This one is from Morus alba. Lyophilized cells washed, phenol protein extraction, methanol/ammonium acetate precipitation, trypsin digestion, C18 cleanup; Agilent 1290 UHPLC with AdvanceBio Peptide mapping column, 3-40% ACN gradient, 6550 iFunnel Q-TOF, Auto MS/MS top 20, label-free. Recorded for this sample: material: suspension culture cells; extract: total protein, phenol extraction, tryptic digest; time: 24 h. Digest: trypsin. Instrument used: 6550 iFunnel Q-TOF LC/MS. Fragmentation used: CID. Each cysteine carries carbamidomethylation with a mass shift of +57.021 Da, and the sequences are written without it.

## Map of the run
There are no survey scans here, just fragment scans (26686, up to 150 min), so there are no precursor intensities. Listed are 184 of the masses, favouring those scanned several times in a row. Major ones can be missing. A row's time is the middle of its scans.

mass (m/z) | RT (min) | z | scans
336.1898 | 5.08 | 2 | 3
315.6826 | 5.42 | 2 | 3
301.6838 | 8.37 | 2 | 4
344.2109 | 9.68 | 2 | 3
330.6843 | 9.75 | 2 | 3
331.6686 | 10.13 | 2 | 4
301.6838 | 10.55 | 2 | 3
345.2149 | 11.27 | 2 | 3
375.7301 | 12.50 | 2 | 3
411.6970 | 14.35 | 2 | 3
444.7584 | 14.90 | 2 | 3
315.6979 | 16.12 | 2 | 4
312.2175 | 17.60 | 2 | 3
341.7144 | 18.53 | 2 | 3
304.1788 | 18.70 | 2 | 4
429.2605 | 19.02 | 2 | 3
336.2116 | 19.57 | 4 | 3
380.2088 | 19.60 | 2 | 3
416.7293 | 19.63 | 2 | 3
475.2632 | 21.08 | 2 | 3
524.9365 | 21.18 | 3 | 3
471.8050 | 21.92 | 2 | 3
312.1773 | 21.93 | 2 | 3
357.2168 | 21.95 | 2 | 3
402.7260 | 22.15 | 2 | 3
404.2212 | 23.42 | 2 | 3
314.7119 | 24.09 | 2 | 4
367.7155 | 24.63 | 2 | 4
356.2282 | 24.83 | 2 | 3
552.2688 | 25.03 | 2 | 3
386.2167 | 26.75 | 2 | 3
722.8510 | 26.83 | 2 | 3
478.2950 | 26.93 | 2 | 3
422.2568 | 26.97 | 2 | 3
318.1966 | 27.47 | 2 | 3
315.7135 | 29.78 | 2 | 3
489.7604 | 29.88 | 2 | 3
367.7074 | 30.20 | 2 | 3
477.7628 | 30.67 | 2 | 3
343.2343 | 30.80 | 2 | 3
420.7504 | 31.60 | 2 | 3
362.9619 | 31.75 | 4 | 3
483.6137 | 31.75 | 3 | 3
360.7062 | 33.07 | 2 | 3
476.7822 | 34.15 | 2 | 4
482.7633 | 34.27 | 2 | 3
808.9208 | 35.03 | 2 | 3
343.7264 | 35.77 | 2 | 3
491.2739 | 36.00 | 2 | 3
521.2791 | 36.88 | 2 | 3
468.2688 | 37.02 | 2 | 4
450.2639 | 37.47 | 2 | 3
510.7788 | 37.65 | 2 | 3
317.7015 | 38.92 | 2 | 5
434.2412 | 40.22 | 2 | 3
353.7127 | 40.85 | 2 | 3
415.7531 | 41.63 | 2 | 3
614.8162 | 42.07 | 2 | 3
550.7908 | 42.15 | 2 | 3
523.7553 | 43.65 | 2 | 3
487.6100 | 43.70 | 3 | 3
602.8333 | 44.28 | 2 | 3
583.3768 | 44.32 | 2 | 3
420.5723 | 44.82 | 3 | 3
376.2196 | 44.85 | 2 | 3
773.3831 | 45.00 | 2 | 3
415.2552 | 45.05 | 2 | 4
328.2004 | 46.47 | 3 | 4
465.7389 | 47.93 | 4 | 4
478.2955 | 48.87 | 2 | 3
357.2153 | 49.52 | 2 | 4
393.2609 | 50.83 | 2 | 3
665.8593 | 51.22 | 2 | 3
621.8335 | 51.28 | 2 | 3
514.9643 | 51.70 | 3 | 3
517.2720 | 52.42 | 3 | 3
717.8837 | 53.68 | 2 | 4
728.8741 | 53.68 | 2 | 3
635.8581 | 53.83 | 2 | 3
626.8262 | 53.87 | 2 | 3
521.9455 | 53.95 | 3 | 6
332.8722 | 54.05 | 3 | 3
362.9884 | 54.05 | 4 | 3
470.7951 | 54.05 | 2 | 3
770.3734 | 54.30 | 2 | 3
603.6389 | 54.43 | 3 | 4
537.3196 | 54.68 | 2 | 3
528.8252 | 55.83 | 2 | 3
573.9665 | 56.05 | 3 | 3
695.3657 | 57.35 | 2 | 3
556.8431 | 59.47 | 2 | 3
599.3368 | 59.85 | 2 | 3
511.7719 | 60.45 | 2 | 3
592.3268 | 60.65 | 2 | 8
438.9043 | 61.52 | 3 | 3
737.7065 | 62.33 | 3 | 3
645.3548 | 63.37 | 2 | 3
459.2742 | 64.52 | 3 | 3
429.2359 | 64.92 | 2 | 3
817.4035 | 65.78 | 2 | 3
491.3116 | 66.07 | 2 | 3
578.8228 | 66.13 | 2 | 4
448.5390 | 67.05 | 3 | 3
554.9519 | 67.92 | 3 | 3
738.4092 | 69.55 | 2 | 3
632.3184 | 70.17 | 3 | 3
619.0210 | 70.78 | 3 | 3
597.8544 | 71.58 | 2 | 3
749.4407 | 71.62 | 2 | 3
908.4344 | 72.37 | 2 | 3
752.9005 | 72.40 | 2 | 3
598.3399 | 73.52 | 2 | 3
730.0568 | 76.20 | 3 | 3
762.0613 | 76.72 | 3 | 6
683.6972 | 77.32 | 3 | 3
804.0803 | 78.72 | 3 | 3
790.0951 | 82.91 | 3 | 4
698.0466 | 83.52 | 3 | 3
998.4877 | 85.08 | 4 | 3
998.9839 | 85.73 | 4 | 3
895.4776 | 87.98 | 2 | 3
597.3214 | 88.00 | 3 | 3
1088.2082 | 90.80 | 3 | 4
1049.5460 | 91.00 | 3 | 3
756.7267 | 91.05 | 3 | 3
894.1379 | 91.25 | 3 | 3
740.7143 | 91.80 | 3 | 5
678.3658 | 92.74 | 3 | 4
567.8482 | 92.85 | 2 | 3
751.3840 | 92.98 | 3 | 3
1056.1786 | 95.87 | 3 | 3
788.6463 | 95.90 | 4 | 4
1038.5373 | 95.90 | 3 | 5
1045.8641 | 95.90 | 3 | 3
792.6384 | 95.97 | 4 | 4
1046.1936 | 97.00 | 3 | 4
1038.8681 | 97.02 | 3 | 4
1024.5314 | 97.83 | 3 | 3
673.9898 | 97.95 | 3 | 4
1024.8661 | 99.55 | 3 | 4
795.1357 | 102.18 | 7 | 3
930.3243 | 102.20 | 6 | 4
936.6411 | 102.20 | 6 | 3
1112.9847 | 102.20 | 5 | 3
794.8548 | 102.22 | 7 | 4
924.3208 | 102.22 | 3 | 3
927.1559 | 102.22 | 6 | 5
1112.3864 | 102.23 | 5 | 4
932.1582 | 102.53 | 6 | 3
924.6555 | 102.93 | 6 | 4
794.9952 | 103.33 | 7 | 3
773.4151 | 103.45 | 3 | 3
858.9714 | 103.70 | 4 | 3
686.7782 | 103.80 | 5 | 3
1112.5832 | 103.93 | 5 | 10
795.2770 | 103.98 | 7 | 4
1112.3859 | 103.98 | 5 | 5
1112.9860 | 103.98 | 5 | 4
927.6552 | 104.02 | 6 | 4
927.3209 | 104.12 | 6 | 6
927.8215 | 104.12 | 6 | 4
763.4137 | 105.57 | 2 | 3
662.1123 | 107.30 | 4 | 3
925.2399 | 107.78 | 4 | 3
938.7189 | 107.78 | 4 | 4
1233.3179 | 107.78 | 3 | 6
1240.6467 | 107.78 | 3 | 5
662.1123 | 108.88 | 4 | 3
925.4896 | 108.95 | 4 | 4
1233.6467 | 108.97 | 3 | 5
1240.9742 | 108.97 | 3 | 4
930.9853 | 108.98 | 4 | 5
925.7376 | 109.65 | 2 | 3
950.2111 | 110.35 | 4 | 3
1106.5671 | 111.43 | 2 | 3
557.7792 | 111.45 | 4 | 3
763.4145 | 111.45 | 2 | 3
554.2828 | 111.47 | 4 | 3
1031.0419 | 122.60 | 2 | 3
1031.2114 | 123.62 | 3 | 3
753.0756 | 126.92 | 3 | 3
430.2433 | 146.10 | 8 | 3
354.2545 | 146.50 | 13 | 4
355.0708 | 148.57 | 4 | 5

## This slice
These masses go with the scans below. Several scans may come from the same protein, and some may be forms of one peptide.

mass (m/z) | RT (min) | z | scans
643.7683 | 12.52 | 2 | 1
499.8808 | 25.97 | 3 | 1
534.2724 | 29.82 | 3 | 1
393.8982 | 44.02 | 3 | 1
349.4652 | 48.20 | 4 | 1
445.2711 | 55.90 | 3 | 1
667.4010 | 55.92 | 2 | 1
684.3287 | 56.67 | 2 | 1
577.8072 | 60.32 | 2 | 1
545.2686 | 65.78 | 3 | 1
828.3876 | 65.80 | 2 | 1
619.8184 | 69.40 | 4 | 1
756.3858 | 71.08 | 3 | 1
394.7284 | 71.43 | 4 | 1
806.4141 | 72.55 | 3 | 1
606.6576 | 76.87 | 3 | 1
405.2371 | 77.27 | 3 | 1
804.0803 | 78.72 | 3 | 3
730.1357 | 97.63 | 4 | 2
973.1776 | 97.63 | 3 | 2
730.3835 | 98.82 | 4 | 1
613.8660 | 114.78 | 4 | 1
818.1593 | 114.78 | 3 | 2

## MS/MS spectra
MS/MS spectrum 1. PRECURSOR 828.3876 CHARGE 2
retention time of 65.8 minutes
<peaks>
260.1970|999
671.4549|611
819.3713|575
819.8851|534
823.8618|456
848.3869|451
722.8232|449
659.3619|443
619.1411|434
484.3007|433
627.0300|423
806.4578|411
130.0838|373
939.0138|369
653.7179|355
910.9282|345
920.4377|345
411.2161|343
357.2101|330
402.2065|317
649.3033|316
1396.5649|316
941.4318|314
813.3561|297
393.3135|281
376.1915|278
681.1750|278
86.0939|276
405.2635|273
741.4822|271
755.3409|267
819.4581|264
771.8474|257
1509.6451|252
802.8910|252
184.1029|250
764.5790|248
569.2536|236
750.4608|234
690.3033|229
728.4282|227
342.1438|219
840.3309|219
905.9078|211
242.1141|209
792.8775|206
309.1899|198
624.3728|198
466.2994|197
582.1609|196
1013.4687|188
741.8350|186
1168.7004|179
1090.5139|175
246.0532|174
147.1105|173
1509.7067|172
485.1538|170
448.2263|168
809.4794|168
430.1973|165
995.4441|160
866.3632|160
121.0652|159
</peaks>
Explained peaks: no ion series assigned
Candidate: no confident match

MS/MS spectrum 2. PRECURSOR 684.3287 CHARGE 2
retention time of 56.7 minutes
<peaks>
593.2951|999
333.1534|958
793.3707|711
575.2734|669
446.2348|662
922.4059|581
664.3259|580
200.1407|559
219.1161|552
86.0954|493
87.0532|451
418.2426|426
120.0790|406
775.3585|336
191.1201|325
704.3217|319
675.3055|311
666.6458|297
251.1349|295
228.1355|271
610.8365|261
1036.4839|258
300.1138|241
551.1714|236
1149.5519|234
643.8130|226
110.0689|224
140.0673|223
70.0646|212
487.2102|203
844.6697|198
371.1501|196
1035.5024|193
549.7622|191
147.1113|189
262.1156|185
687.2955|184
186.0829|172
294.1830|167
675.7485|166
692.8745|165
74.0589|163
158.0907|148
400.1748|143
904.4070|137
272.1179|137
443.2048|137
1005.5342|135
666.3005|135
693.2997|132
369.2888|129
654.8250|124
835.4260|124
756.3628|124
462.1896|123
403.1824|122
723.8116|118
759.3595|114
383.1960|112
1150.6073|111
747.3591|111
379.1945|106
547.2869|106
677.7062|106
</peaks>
Explained peaks:
70.0646: immonium P
86.0954: immonium L/I
120.0790: immonium F
147.1113: y1
191.1201: a2
219.1161: b2
228.1355: int NL
262.1156: int FN
294.1830: y2
333.1534: b3
418.2426: a4
446.2348: b4
547.2869: a5
575.2734: b5
593.2951: y5
664.3259: y6
687.2955: b6-17
704.3217: b6
747.3591: a7
775.3585: b7
793.3707: y7
904.4070: y8-18
922.4059: y8
1035.5024: y9
1149.5519: y10
Candidate: AFNLEEAPSDFK, probability 0.99
Source protein: Glutaredoxin-dependent peroxiredoxin (L484_007342, W9QVC2, Morus notabilis)

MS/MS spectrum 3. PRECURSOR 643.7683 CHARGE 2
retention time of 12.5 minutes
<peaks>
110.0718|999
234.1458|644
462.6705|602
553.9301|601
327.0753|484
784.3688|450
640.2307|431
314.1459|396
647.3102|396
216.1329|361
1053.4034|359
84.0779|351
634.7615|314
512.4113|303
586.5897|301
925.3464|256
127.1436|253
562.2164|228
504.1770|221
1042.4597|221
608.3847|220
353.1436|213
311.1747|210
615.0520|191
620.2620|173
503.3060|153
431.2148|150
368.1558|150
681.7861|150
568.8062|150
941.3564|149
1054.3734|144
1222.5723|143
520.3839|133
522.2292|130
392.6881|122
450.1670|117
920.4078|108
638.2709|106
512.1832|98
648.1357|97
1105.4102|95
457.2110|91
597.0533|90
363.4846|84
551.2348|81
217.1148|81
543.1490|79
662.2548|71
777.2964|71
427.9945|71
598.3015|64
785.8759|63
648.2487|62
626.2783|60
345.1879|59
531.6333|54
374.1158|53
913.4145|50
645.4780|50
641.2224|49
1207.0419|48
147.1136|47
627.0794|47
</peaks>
Explained peaks:
110.0718: immonium H
147.1136: y1
216.1329: y2-18
217.1148: y2-17
234.1458: y2
374.1158: b3
392.6881: y6^2+
457.2110: y7^2+
462.6705: b7^2+
551.2348: int EHHF
634.7615: prec-18^2+
640.2307: b5
647.3102: y5
784.3688: y6
913.4145: y7
1042.4597: y8
1053.4034: b8
Candidate: [Acetyl]-SDEEHHFESK, probability 0.99
Source protein: Eukaryotic translation initiation factor 5A (L484_013212, W9S3D3, Morus notabilis)

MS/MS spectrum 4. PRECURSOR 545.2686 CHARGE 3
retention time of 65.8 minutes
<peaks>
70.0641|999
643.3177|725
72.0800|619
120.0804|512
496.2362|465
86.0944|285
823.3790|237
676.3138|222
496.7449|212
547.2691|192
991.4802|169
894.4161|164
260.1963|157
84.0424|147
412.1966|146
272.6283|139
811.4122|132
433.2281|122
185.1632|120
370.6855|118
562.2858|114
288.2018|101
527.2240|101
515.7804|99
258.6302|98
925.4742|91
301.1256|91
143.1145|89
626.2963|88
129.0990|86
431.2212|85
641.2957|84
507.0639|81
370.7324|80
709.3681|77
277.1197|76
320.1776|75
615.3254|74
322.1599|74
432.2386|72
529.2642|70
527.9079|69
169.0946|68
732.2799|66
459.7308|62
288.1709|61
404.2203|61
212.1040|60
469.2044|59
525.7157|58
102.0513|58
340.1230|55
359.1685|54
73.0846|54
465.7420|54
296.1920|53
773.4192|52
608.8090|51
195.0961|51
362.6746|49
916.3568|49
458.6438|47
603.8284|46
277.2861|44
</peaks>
Explained peaks:
70.0641: immonium P
72.0800: immonium V
73.0846: immonium V isotope
86.0944: immonium L/I
120.0804: immonium F
212.1040: b2
260.1963: y2
277.1197: int FE
359.1685: b3
412.1966: y7^2+
432.2386: y4
496.2362: y9^2+
527.2240: b5-17
529.2642: y5-18
547.2691: y5
615.3254: a6
626.2963: b6-17
643.3177: b6
676.3138: y6
811.4122: b8
823.3790: y7
894.4161: y8
991.4802: y9
Candidate: NPFGQVPAFEDGDLK, probability 0.99
Source protein: glutathione transferase (L484_009075, W9QWQ9, Morus notabilis)

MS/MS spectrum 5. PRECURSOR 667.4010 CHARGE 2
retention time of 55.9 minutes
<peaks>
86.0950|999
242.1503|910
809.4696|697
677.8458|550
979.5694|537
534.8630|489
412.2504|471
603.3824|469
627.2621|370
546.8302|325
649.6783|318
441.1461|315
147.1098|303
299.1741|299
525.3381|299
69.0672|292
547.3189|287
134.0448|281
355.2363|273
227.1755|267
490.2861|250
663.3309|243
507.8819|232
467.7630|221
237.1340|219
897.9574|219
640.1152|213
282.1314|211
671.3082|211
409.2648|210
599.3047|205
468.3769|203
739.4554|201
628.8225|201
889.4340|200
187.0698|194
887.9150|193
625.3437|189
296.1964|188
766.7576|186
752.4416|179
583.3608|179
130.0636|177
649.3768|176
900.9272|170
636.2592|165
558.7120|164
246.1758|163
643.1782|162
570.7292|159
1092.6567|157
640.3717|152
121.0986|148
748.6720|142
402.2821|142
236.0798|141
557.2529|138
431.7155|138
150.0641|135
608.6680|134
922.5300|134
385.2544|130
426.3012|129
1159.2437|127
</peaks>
Explained peaks:
86.0950: immonium L/I
242.1503: b3
355.2363: b4
412.2504: b5
490.2861: y11^2+
525.3381: b6
546.8302: y12^2+
603.3824: y13^2+
752.4416: y8
809.4696: y9
922.5300: y10
979.5694: y11
1092.6567: y12
Candidate: GAILGLGGVGHVGVK, probability 0.90
Source protein: Cinnamyl alcohol dehydrogenase (CAD1, A0A679C7U4, Morus alba)

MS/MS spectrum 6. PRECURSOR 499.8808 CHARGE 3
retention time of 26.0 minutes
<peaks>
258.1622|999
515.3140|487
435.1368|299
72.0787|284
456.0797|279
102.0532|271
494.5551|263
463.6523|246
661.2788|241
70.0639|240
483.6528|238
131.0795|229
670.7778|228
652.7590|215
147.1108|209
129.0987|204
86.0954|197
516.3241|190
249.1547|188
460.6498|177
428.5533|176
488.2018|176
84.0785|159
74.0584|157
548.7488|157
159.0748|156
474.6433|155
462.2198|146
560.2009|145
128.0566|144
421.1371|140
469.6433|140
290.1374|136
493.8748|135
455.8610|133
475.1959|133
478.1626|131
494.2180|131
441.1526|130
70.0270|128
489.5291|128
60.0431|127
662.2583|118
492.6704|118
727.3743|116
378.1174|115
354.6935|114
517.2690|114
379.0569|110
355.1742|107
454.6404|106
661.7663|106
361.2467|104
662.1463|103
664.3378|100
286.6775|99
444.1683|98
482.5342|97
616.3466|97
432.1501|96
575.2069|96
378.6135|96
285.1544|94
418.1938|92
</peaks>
Explained peaks: no ion series assigned
Candidate: not identified

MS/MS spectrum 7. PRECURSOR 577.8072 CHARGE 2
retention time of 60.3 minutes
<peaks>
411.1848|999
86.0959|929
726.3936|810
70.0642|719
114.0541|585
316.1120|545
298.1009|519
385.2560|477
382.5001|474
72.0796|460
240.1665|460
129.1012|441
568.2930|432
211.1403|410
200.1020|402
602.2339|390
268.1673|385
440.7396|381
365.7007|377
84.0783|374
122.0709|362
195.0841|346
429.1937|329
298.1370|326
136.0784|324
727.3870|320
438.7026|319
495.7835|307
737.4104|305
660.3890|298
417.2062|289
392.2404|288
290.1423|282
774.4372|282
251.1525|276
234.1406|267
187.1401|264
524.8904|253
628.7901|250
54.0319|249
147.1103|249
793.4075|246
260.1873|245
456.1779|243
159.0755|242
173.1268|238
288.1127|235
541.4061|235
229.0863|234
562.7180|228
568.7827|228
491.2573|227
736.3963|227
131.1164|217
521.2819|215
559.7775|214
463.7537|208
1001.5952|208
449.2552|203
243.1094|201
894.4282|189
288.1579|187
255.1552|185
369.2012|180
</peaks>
Explained peaks:
70.0642: immonium P
86.0959: immonium L/I
114.0541: b1
229.0863: b2
288.1127: a3
298.1009: b3-18
316.1120: b3
385.2560: y3
411.1848: b4-18
429.1937: b4
463.7537: y8^2+
521.2819: y9^2+
568.7827: prec-18^2+
726.3936: y6
Candidate: [Acetyl]-ADSIFGHPLR, probability 0.90
Source protein: SHSP domain-containing protein (L484_005024, W9RRW7, Morus notabilis)

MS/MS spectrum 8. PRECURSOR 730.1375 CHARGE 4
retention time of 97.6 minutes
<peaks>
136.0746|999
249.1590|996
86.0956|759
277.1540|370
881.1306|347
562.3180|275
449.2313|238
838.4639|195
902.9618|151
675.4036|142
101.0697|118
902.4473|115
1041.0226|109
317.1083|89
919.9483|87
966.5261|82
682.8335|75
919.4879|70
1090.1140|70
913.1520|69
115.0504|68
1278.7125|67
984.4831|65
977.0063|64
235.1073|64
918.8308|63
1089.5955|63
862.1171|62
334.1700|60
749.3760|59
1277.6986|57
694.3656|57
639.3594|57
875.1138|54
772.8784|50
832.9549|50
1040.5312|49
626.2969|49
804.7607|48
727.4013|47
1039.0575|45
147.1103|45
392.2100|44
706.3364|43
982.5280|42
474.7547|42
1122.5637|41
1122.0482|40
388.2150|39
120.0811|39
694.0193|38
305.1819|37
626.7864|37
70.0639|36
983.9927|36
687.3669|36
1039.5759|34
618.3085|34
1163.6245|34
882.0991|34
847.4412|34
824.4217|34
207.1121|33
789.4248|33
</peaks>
Explained peaks:
70.0639: immonium P
86.0956: immonium L/I
101.0697: immonium Q
115.0504: int GG
120.0811: immonium F
136.0746: immonium Y
147.1103: y1
207.1121: int SF-28
235.1073: int SF
249.1590: a2
277.1540: b2
305.1819: y3
317.1083: int GGDS
334.1700: b3
392.2100: y4
449.2313: y5
474.7547: y9-18^2+
562.3180: y6
639.3594: y12^2+
675.4036: y7
694.0193: b19^3+
804.7607: y22^3+
832.9549: y15^2+
838.4639: y8
862.1171: y24^3+
881.1306: y25^3+
918.8308: y26^3+
919.9483: b17^2+
966.5261: y9
982.5280: y18^2+
1039.0575: y19^2+
1040.5312: b19^2+
1089.5955: y20^2+
1122.0482: b20^2+
1163.6245: y11-17
1277.6986: y12
1278.7125: y12 isotope
Candidate: YLGGDSFTLADLHHLPTIQYLLGSSAK, probability 0.99
Source protein: glutathione transferase (L484_009075, W9QWQ9, Morus notabilis)

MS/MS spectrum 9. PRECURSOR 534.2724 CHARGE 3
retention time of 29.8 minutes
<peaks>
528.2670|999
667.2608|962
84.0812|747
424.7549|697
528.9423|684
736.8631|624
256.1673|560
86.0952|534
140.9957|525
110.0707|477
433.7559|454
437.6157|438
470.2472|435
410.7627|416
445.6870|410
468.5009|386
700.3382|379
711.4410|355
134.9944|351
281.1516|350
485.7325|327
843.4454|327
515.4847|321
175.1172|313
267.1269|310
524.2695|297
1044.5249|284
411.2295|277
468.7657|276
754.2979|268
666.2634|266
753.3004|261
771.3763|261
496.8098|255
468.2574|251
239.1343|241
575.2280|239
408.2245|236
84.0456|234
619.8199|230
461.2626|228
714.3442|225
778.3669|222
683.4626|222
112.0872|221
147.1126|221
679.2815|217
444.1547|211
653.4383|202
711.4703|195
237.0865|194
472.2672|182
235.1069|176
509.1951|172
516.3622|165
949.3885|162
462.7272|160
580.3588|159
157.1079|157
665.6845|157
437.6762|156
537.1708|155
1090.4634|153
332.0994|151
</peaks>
Explained peaks:
84.0812: immonium K-17
86.0952: immonium L/I
110.0707: immonium H
112.0872: immonium R-17
147.1126: y1
256.1673: b4^2+
332.0994: int GCN
424.7549: b7^2+
445.6870: y8^2+
528.2670: prec-18^3+
580.3588: b5-18
666.2634: y6
711.4410: b6
714.3442: y13-17^2+
753.3004: y7
1090.4634: y10
Candidate: RQILSLHSGCNMGK, probability 0.90
Source protein: phosphoenolpyruvate carboxykinase (ATP) (L484_025529, W9RZL3, Morus notabilis)

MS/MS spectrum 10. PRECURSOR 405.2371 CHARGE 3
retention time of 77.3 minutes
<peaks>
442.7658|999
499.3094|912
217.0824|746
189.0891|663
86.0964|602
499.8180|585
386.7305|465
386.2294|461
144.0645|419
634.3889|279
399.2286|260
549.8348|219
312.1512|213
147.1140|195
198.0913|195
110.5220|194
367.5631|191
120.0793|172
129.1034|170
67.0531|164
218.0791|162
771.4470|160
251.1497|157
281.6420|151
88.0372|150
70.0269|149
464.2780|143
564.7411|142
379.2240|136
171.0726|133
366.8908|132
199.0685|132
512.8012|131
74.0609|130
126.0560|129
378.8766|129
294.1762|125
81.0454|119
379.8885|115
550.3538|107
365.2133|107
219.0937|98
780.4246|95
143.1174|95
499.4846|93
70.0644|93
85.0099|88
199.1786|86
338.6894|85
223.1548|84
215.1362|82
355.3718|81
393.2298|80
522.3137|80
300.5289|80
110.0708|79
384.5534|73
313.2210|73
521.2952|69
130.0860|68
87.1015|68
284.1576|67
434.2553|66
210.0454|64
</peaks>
Explained peaks:
74.0609: y1^2+
86.0964: immonium L/I
87.1015: immonium L/I isotope
88.0372: a1
110.0708: immonium H
120.0793: immonium F
130.0860: y1-17
147.1140: y1
189.0891: a2
199.0685: b2-18
215.1362: int TL
217.0824: b2
223.1548: int LH-28
251.1497: int LH
294.1762: y2
312.1512: b3-18
366.8908: y10^3+
386.2294: y7^2+
386.7305: y7^2+ isotope
399.2286: prec-18^3+
434.2553: y8-17^2+
442.7658: y8^2+
464.2780: y4
499.3094: y9^2+
521.2952: y5
549.8348: y10^2+
634.3889: y6
771.4470: y7
Candidate: DTLLHLGGLFK, probability 0.99
Source protein: phosphoenolpyruvate carboxykinase (ATP) (L484_025529, W9RZL3, Morus notabilis)

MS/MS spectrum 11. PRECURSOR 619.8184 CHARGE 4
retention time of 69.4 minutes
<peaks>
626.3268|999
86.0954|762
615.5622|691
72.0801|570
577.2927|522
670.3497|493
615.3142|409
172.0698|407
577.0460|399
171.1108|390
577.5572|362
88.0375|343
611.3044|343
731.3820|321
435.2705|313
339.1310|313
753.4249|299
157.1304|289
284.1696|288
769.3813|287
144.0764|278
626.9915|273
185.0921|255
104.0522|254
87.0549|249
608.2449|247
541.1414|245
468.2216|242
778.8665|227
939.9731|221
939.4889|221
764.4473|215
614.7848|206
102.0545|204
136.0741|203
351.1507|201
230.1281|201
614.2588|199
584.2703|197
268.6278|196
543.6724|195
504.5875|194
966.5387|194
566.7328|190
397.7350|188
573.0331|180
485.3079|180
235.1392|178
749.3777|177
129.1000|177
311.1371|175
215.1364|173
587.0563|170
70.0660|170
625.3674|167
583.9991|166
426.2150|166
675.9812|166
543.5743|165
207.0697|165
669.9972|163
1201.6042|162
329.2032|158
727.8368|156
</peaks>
Explained peaks:
70.0660: immonium P
72.0801: immonium V
86.0954: immonium L/I
87.0549: a1
104.0522: immonium M
136.0741: immonium Y
144.0764: a2
172.0698: b2
284.1696: y2
339.1310: b4-17
577.0460: y21^4+
577.2927: y21^4+ isotope
615.3142: prec-18^4+
615.5622: prec-17^4+
625.3674: y5
626.3268: y17^3+
669.9972: y18^3+
753.4249: y6
966.5387: y8
Candidate: NGPSLMPGGSHQAYLNVQDILHK, probability 0.90
Source protein: 6-phosphogluconate dehydrogenase, decarboxylating (L484_012090, W9S0V2, Morus notabilis)

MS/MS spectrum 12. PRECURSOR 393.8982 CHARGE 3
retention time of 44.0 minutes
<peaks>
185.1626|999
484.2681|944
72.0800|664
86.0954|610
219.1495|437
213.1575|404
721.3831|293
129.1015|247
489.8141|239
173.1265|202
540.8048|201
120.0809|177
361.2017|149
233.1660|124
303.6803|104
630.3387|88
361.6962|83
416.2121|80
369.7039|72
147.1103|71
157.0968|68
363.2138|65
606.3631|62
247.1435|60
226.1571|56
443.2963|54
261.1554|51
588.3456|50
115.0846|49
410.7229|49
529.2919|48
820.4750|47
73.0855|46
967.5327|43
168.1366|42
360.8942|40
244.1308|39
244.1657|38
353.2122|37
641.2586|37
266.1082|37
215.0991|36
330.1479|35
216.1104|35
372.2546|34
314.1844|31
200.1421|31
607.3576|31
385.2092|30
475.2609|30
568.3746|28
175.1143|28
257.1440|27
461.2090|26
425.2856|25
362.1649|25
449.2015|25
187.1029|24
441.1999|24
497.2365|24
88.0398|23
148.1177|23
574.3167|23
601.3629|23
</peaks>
Explained peaks:
72.0800: immonium V
86.0954: immonium L/I
88.0398: immonium D
120.0809: immonium F
129.1015: y1-18
147.1103: y1
185.1626: a2
213.1575: b2
215.0991: int VD
219.1495: int FV-28
244.1657: y2
247.1435: int FV
303.6803: y5^2+
361.2017: y6^2+
372.2546: y3
410.7229: y7^2+
425.2856: y4-18
443.2963: y4
449.2015: int VDYA
475.2609: y8-18^2+
484.2681: y8^2+
540.8048: y9^2+
574.3167: b5
606.3631: y5
721.3831: y6
967.5327: y8
Candidate: VIFVDYAKPK, probability 0.99
Source protein: Cold-inducible RNA-binding protein (L484_019178, W9RGT6, Morus notabilis)

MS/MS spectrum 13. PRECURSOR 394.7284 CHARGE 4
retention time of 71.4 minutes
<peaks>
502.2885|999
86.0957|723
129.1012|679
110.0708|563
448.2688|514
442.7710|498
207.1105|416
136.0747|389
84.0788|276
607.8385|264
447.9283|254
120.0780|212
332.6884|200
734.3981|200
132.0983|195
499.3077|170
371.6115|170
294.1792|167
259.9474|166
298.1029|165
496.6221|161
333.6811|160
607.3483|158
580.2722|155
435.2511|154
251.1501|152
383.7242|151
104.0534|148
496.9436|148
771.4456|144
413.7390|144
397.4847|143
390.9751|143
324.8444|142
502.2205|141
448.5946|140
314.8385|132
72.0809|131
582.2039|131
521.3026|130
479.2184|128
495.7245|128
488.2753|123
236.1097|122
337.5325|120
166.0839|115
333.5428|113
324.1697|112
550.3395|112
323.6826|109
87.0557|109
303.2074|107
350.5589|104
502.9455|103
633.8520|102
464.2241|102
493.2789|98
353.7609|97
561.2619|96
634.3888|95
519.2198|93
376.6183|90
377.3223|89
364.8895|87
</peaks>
Against scan 10, the neutral mass is about 362.20 Da heavier. Recurring here: scan 10's y2, y5, y6, y7, y8^2+ and y9^2+.
Explained peaks:
84.0788: immonium K-17
86.0957: immonium L/I
110.0708: immonium H
120.0780: immonium F
129.1012: y1-18
136.0747: immonium Y
207.1105: a2
251.1501: int LH
294.1792: y2
314.8385: b8^3+
442.7710: y8^2+
447.9283: y12^3+
499.3077: y9^2+
502.2885: y13^3+
521.3026: y5
561.2619: b5-18
607.3483: y11^2+
634.3888: y6
771.4456: y7
Candidate: AYKDTLLHLGGLFK, probability 0.99
Source protein: phosphoenolpyruvate carboxykinase (ATP) (L484_025529, W9RZL3, Morus notabilis)

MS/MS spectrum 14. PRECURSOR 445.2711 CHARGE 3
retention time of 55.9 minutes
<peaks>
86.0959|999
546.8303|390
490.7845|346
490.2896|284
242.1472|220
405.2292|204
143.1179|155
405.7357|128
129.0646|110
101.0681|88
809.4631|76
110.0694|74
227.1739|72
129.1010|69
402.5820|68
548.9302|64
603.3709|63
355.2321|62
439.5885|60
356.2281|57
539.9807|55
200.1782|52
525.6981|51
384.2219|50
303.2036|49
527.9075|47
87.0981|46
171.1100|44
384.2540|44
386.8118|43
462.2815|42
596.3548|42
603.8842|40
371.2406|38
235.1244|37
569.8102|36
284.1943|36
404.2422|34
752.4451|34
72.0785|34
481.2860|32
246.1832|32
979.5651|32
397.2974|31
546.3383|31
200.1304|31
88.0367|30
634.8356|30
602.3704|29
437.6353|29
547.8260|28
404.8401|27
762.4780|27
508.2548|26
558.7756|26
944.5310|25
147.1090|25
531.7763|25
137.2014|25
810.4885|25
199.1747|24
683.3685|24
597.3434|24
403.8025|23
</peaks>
The same neutral mass as scan 5, in a different charge state and at about the same time. Shared peaks include that scan's b3, b4, y8, y9, y11, y11^2+, y12^2+ and y13^2+.
Explained peaks:
72.0785: immonium V
86.0959: immonium L/I
87.0981: immonium L/I isotope
110.0694: immonium H
129.0646: b2
129.1010: y1-18
227.1739: int IL
242.1472: b3
246.1832: y2
284.1943: int ILG
303.2036: y3
355.2321: b4
402.5820: y13^3+
405.2292: y9^2+
439.5885: prec-17^3+
490.2896: y11^2+
546.8303: y12^2+
596.3548: y6
603.3709: y13^2+
752.4451: y8
809.4631: y9
979.5651: y11
Candidate: GAILGLGGVGHVGVK, probability 0.99
Source protein: Cinnamyl alcohol dehydrogenase (CAD1, A0A679C7U4, Morus alba)

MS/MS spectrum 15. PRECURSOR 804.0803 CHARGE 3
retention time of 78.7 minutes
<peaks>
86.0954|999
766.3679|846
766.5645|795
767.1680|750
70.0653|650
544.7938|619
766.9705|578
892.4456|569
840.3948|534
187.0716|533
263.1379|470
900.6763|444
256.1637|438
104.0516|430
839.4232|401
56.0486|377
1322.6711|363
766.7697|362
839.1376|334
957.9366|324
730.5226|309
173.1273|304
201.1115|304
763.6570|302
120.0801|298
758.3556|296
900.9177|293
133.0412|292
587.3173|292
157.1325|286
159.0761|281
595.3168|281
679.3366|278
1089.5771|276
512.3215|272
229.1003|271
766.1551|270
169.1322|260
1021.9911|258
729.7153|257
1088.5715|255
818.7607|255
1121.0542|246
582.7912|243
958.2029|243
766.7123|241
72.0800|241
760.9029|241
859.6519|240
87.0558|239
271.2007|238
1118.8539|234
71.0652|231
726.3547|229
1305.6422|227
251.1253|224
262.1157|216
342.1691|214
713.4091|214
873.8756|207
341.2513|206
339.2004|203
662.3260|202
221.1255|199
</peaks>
Explained peaks:
70.0653: immonium P
72.0800: immonium V
86.0954: immonium L/I
87.0558: immonium N
104.0516: immonium M
120.0801: immonium F
157.1325: a2
256.1637: int ALA
339.2004: int PVAA
544.7938: y11^2+
587.3173: b12-18^2+
679.3366: y6
892.4456: y9
1088.5715: y11
1089.5771: y11 isotope
1322.6711: b13
Candidate: LALALADEHAVSMPVAAAANEAFK, probability 0.60
Source protein: Putative oxidoreductase (L484_027144, W9S144, Morus notabilis), if the peptide is right

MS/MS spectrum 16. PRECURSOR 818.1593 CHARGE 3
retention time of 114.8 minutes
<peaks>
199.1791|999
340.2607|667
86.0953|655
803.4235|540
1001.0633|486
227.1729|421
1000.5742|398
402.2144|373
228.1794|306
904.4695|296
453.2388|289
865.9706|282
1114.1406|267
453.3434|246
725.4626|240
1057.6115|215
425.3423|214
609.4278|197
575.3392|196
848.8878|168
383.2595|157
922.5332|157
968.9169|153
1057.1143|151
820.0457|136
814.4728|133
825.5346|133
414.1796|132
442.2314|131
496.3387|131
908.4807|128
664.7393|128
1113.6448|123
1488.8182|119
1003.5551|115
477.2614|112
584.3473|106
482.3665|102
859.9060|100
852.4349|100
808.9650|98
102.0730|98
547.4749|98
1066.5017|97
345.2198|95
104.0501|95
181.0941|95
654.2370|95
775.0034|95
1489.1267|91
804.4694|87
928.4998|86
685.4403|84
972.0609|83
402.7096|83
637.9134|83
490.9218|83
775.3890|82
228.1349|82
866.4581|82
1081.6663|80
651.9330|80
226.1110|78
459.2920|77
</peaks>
Explained peaks:
86.0953: immonium L/I
104.0501: immonium M
199.1791: a2
227.1729: b2
228.1349: int IN
340.2607: b3
345.2198: y3
402.2144: y7^2+
453.3434: b4
575.3392: y5
609.4278: b6
651.9330: b12^2+
725.4626: b13^2+
775.0034: b14^2+
803.4235: y7
808.9650: y14^2+
825.5346: b15^2+
865.9706: y15^2+
904.4695: y8
922.5332: y16^2+
972.0609: y17^2+
1000.5742: y18^2+
1003.5551: y9
1057.1143: y19^2+
1057.6115: y19^2+ isotope
1113.6448: y20^2+
1114.1406: y20^2+ isotope
1488.8182: y13
Candidate: LILLGVINKPLQFVTPMVMLGR, probability 0.99
Source protein: Cinnamyl alcohol dehydrogenase (CAD1, A0A679C7U4, Morus alba)

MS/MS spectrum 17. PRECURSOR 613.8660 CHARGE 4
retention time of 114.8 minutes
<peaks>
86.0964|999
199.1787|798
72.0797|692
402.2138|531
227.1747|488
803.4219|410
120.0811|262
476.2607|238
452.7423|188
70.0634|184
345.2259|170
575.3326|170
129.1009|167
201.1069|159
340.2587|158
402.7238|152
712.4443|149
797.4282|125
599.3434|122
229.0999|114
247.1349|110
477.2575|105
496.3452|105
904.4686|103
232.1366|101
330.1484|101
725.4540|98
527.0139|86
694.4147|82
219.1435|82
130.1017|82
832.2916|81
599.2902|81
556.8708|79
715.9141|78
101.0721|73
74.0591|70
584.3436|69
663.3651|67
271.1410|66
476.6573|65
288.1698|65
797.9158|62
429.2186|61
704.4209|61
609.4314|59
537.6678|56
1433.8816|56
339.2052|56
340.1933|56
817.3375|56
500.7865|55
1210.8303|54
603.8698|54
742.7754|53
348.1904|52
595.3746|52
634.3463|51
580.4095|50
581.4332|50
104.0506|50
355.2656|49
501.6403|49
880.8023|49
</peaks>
Same neutral mass as scan 16, in a different charge state and at about the same time. Recurring here: that scan's b3, b6, b13^2+, y3, y5, y7, y7^2+ and y8.
Explained peaks:
70.0634: immonium P
72.0797: immonium V
74.0591: immonium T
86.0964: immonium L/I
101.0721: immonium Q
104.0506: immonium M
120.0811: immonium F
199.1787: a2
201.1069: int PM-28
227.1747: b2
229.0999: int PM
232.1366: y2
288.1698: y5^2+
330.1484: int TPM
340.2587: b3
345.2259: y3
348.1904: int FVT
402.2138: y7^2+
429.2186: int VTPM
452.7423: y8^2+
476.2607: y4
575.3326: y5
581.4332: a6
609.4314: b6
725.4540: b13^2+
742.7754: y20^3+
803.4219: y7
904.4686: y8
Candidate: LILLGVINKPLQFVTPMVMLGR, probability 0.90
Source protein: Cinnamyl alcohol dehydrogenase (CAD1, A0A679C7U4, Morus alba)

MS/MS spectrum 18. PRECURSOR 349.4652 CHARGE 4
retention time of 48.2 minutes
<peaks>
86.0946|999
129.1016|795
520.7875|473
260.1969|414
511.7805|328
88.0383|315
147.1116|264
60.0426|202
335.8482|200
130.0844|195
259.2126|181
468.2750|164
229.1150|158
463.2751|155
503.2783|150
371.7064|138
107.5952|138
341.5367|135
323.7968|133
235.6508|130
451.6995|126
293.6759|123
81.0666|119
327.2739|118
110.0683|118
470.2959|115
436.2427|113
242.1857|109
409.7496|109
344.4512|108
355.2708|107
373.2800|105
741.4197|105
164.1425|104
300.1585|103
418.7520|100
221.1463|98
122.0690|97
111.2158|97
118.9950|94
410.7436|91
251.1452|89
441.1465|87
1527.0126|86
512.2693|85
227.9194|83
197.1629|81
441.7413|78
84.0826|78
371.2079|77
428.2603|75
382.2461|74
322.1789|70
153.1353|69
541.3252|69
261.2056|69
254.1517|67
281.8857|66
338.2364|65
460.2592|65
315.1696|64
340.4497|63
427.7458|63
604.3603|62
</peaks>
Explained peaks:
86.0946: immonium L/I
88.0383: immonium D
129.1016: y1-18
130.0844: y1-17
147.1116: y1
229.1150: int ID
235.6508: b4^2+
242.1857: b2
260.1969: y2
293.6759: y6-18^2+
327.2739: a3
355.2708: b3
373.2800: y3
418.7520: y8-18^2+
463.2751: y9^2+
468.2750: b9^2+
470.2959: b4
503.2783: b10-17^2+
511.7805: b10^2+
512.2693: y10-17^2+
520.7875: y10^2+
541.3252: b5
604.3603: y6
741.4197: y7
Candidate: KIIDAIHSGSLLK, probability 0.99
Source protein: phosphoenolpyruvate carboxykinase (ATP) (L484_025529, W9RZL3, Morus notabilis)

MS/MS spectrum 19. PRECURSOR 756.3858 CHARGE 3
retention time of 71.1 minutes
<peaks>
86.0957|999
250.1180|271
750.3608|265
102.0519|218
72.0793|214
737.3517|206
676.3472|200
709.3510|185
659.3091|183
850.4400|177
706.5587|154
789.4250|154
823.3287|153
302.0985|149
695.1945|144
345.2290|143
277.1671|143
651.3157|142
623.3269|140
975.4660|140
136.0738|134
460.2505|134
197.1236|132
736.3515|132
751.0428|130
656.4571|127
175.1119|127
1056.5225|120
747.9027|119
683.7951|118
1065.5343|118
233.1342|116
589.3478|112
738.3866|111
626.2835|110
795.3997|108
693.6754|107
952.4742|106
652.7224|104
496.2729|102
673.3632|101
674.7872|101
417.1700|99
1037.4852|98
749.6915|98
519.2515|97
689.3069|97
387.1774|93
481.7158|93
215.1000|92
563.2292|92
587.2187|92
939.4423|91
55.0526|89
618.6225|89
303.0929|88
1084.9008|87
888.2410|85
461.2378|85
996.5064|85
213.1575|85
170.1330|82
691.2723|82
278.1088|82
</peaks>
Explained peaks:
86.0957: immonium L/I
136.0738: immonium Y
345.2290: y3
460.2505: y4
623.3269: y5
709.3510: b12^2+
737.3517: y6
750.3608: prec-18^3+
850.4400: y7
975.4660: y17-18^2+
1065.5343: y9
Candidate: IWHATTYSLENTLNYDLGR, probability 0.90
Source protein: Beta'-coat protein (L484_019430, W9S4T4, Morus notabilis)

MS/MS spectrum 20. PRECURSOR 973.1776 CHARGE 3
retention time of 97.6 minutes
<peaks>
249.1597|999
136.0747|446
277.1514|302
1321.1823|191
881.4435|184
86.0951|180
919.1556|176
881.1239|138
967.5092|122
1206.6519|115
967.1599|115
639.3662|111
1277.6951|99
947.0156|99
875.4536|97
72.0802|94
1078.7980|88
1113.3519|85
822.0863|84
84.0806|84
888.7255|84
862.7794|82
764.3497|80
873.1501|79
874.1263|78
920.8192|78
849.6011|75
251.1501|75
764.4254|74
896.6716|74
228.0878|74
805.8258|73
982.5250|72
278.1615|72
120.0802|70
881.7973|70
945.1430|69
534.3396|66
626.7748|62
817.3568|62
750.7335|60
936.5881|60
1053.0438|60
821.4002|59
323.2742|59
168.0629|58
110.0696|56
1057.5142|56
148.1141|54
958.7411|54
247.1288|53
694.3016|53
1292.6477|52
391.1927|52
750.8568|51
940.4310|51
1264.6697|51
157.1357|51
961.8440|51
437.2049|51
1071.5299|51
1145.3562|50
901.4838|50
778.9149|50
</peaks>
Same neutral mass as scan 8, at another charge and at about the same time. The peaks in common include that scan's b2, y12, y12^2+, y18^2+ and y25^3+.
Explained peaks:
84.0806: immonium K-17
86.0951: immonium L/I
110.0696: immonium H
120.0802: immonium F
136.0747: immonium Y
249.1597: a2
251.1501: int LH
277.1514: b2
391.1927: b4
639.3662: y12^2+
764.3497: b14^2+
764.4254: y14^2+
881.1239: y25^3+
947.0156: y17^2+
967.1599: prec-18^3+
967.5092: prec-17^3+
982.5250: y18^2+
1206.6519: y22^2+
1277.6951: y12
1292.6477: y24^2+
1321.1823: y25^2+
Candidate: YLGGDSFTLADLHHLPTIQYLLGSSAK, probability 0.90
Source protein: glutathione transferase (L484_009075, W9QWQ9, Morus notabilis)

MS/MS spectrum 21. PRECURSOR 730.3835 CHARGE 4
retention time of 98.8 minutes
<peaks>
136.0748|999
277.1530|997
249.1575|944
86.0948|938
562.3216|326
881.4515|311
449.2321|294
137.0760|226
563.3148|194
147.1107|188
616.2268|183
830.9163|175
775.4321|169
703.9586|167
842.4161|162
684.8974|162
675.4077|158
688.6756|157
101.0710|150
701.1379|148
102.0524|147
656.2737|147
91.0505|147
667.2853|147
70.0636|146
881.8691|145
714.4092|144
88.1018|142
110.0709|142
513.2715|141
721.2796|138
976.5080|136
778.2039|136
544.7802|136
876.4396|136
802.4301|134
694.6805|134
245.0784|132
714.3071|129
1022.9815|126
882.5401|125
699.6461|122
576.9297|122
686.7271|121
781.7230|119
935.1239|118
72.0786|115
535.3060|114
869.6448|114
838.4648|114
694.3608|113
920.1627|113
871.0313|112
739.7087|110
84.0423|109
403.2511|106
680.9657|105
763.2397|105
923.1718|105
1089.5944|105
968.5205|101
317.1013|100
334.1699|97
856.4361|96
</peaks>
Explained peaks:
70.0636: immonium P
86.0948: immonium L/I
101.0710: immonium Q
110.0709: immonium H
136.0748: immonium Y
147.1107: y1
249.1575: a2
277.1530: b2
334.1699: b3
449.2321: y5
562.3216: y6
675.4077: y7
838.4648: y8
976.5080: b18^2+
1089.5944: y20^2+
Candidate: YLGGDSFTLADLHHLPTIQYLLGSSAK via the M+1 peak, probability 0.80
Source protein: glutathione transferase (L484_009075, W9QWQ9, Morus notabilis), if the peptide is right

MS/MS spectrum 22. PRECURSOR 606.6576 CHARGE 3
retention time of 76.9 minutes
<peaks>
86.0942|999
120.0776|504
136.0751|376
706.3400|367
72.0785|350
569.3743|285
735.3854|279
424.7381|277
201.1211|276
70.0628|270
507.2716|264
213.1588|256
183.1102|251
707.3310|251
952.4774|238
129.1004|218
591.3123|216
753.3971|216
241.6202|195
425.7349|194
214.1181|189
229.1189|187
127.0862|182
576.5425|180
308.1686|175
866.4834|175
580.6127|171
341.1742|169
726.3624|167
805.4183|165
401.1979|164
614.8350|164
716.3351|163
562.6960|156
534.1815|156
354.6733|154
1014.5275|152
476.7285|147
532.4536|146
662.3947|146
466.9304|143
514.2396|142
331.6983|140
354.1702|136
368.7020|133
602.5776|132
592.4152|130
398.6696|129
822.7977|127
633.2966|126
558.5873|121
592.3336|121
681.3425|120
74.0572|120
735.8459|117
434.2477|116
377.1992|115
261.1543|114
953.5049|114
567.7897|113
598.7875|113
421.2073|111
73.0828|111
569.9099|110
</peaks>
Explained peaks:
70.0628: immonium P
72.0785: immonium V
86.0942: immonium L/I
129.1004: y1-18
183.1102: y3^2+
201.1211: y2-17
377.1992: b7^2+
424.7381: b8-18^2+
507.2716: b9^2+
567.7897: y10-18^2+
591.3123: y5
706.3400: y6
735.3854: b7-18
753.3971: b7
805.4183: y7
866.4834: b8
952.4774: y8
Candidate: RNPNLASLFVDPEFAK, probability 0.90
Source protein: 6-phosphogluconate dehydrogenase, decarboxylating (L484_012090, W9S0V2, Morus notabilis)

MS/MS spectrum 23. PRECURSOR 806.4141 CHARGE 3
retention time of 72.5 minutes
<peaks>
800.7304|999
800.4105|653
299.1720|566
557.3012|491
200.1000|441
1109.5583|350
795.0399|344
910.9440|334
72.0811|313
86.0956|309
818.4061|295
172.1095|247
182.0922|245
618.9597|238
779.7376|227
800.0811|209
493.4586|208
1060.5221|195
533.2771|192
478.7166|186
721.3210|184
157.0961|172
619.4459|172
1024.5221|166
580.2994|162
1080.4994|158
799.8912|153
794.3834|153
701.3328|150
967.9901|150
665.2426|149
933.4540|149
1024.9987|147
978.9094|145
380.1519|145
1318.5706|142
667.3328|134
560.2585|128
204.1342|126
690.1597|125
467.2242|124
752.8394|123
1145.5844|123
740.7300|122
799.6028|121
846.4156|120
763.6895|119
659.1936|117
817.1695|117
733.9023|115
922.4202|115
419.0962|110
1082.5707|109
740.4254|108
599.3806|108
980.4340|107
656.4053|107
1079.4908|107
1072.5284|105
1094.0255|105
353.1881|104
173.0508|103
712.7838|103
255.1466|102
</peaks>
Explained peaks:
72.0811: immonium V
86.0956: immonium L/I
172.1095: a2
182.0922: b2-18
200.1000: b2
299.1720: b3
353.1881: b4-17
467.2242: b5-17
557.3012: y5
580.2994: b6-17
752.8394: y13-17^2+
800.4105: prec-18^3+
800.7304: prec-17^3+
910.9440: y15^2+
1024.5221: y17^2+
1109.5583: y19^2+
Candidate: QAVANLWIEVEAHHFDPNAQK, probability 0.90
Source protein: glutathione transferase (L484_009075, W9QWQ9, Morus notabilis)

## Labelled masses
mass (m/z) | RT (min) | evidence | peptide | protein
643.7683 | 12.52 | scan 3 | [Acetyl]-SDEEHHFESK | Eukaryotic translation initiation factor 5A (W9S3D3)
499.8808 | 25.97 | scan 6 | unlabelled | -
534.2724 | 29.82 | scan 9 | RQILSLHSGCNMGK | phosphoenolpyruvate carboxykinase (ATP) (W9RZL3)
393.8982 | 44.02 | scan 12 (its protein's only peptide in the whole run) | VIFVDYAKPK | Cold-inducible RNA-binding protein (W9RGT6) (rests on one peptide)
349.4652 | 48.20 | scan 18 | KIIDAIHSGSLLK | phosphoenolpyruvate carboxykinase (ATP) (W9RZL3)
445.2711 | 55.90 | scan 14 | GAILGLGGVGHVGVK | CAD1
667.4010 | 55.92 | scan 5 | GAILGLGGVGHVGVK | CAD1
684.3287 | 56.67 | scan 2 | AFNLEEAPSDFK | Glutaredoxin-dependent peroxiredoxin (W9QVC2)
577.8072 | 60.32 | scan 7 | [Acetyl]-ADSIFGHPLR | SHSP domain-containing protein (W9RRW7)
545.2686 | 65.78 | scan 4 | NPFGQVPAFEDGDLK | glutathione transferase (W9QWQ9)
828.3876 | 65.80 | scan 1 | unlabelled | -
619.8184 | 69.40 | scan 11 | NGPSLMPGGSHQAYLNVQDILHK | 6-phosphogluconate dehydrogenase, decarboxylating (W9S0V2)
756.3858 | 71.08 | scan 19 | IWHATTYSLENTLNYDLGR | Beta'-coat protein (W9S4T4)
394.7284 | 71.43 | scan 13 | AYKDTLLHLGGLFK | phosphoenolpyruvate carboxykinase (ATP) (W9RZL3)
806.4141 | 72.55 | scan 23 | QAVANLWIEVEAHHFDPNAQK | glutathione transferase (W9QWQ9)
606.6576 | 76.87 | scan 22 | RNPNLASLFVDPEFAK | 6-phosphogluconate dehydrogenase, decarboxylating (W9S0V2)
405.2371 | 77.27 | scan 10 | DTLLHLGGLFK | phosphoenolpyruvate carboxykinase (ATP) (W9RZL3)
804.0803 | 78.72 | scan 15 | LALALADEHAVSMPVAAAANEAFK (uncertain) | Putative oxidoreductase (W9S144), if the peptide is right
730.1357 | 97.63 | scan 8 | YLGGDSFTLADLHHLPTIQYLLGSSAK | glutathione transferase (W9QWQ9)
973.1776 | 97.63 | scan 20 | YLGGDSFTLADLHHLPTIQYLLGSSAK | glutathione transferase (W9QWQ9)
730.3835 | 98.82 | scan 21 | YLGGDSFTLADLHHLPTIQYLLGSSAK via the M+1 peak (uncertain) | glutathione transferase (W9QWQ9), if the peptide is right
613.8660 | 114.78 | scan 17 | LILLGVINKPLQFVTPMVMLGR | CAD1
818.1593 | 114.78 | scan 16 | LILLGVINKPLQFVTPMVMLGR | CAD1

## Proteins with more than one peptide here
- Scans 4, 8, 20 and 23: 3 peptides of glutathione transferase (L484_009075, W9QWQ9, Morus notabilis). These scans cover residues 50-64, 94-114 and 158-184 of its 223 residues. Scan 21 may belong here too.
- Scans 5, 14, 16 and 17: 2 peptides of Cinnamyl alcohol dehydrogenase (CAD1, A0A679C7U4, Morus alba). These scans cover residues 184-198 and 271-292 of its 357 residues.
- Scans 9, 10, 13 and 18: 4 peptides of phosphoenolpyruvate carboxykinase (ATP) (L484_025529, W9RZL3, Morus notabilis). These scans cover residues 343-356, 578-590 and 626-639 of its 667 residues.
- Scans 11 and 22: 2 peptides of 6-phosphogluconate dehydrogenase, decarboxylating (L484_012090, W9S0V2, Morus notabilis). These scans cover residues 143-165 and 394-409 of its 495 residues.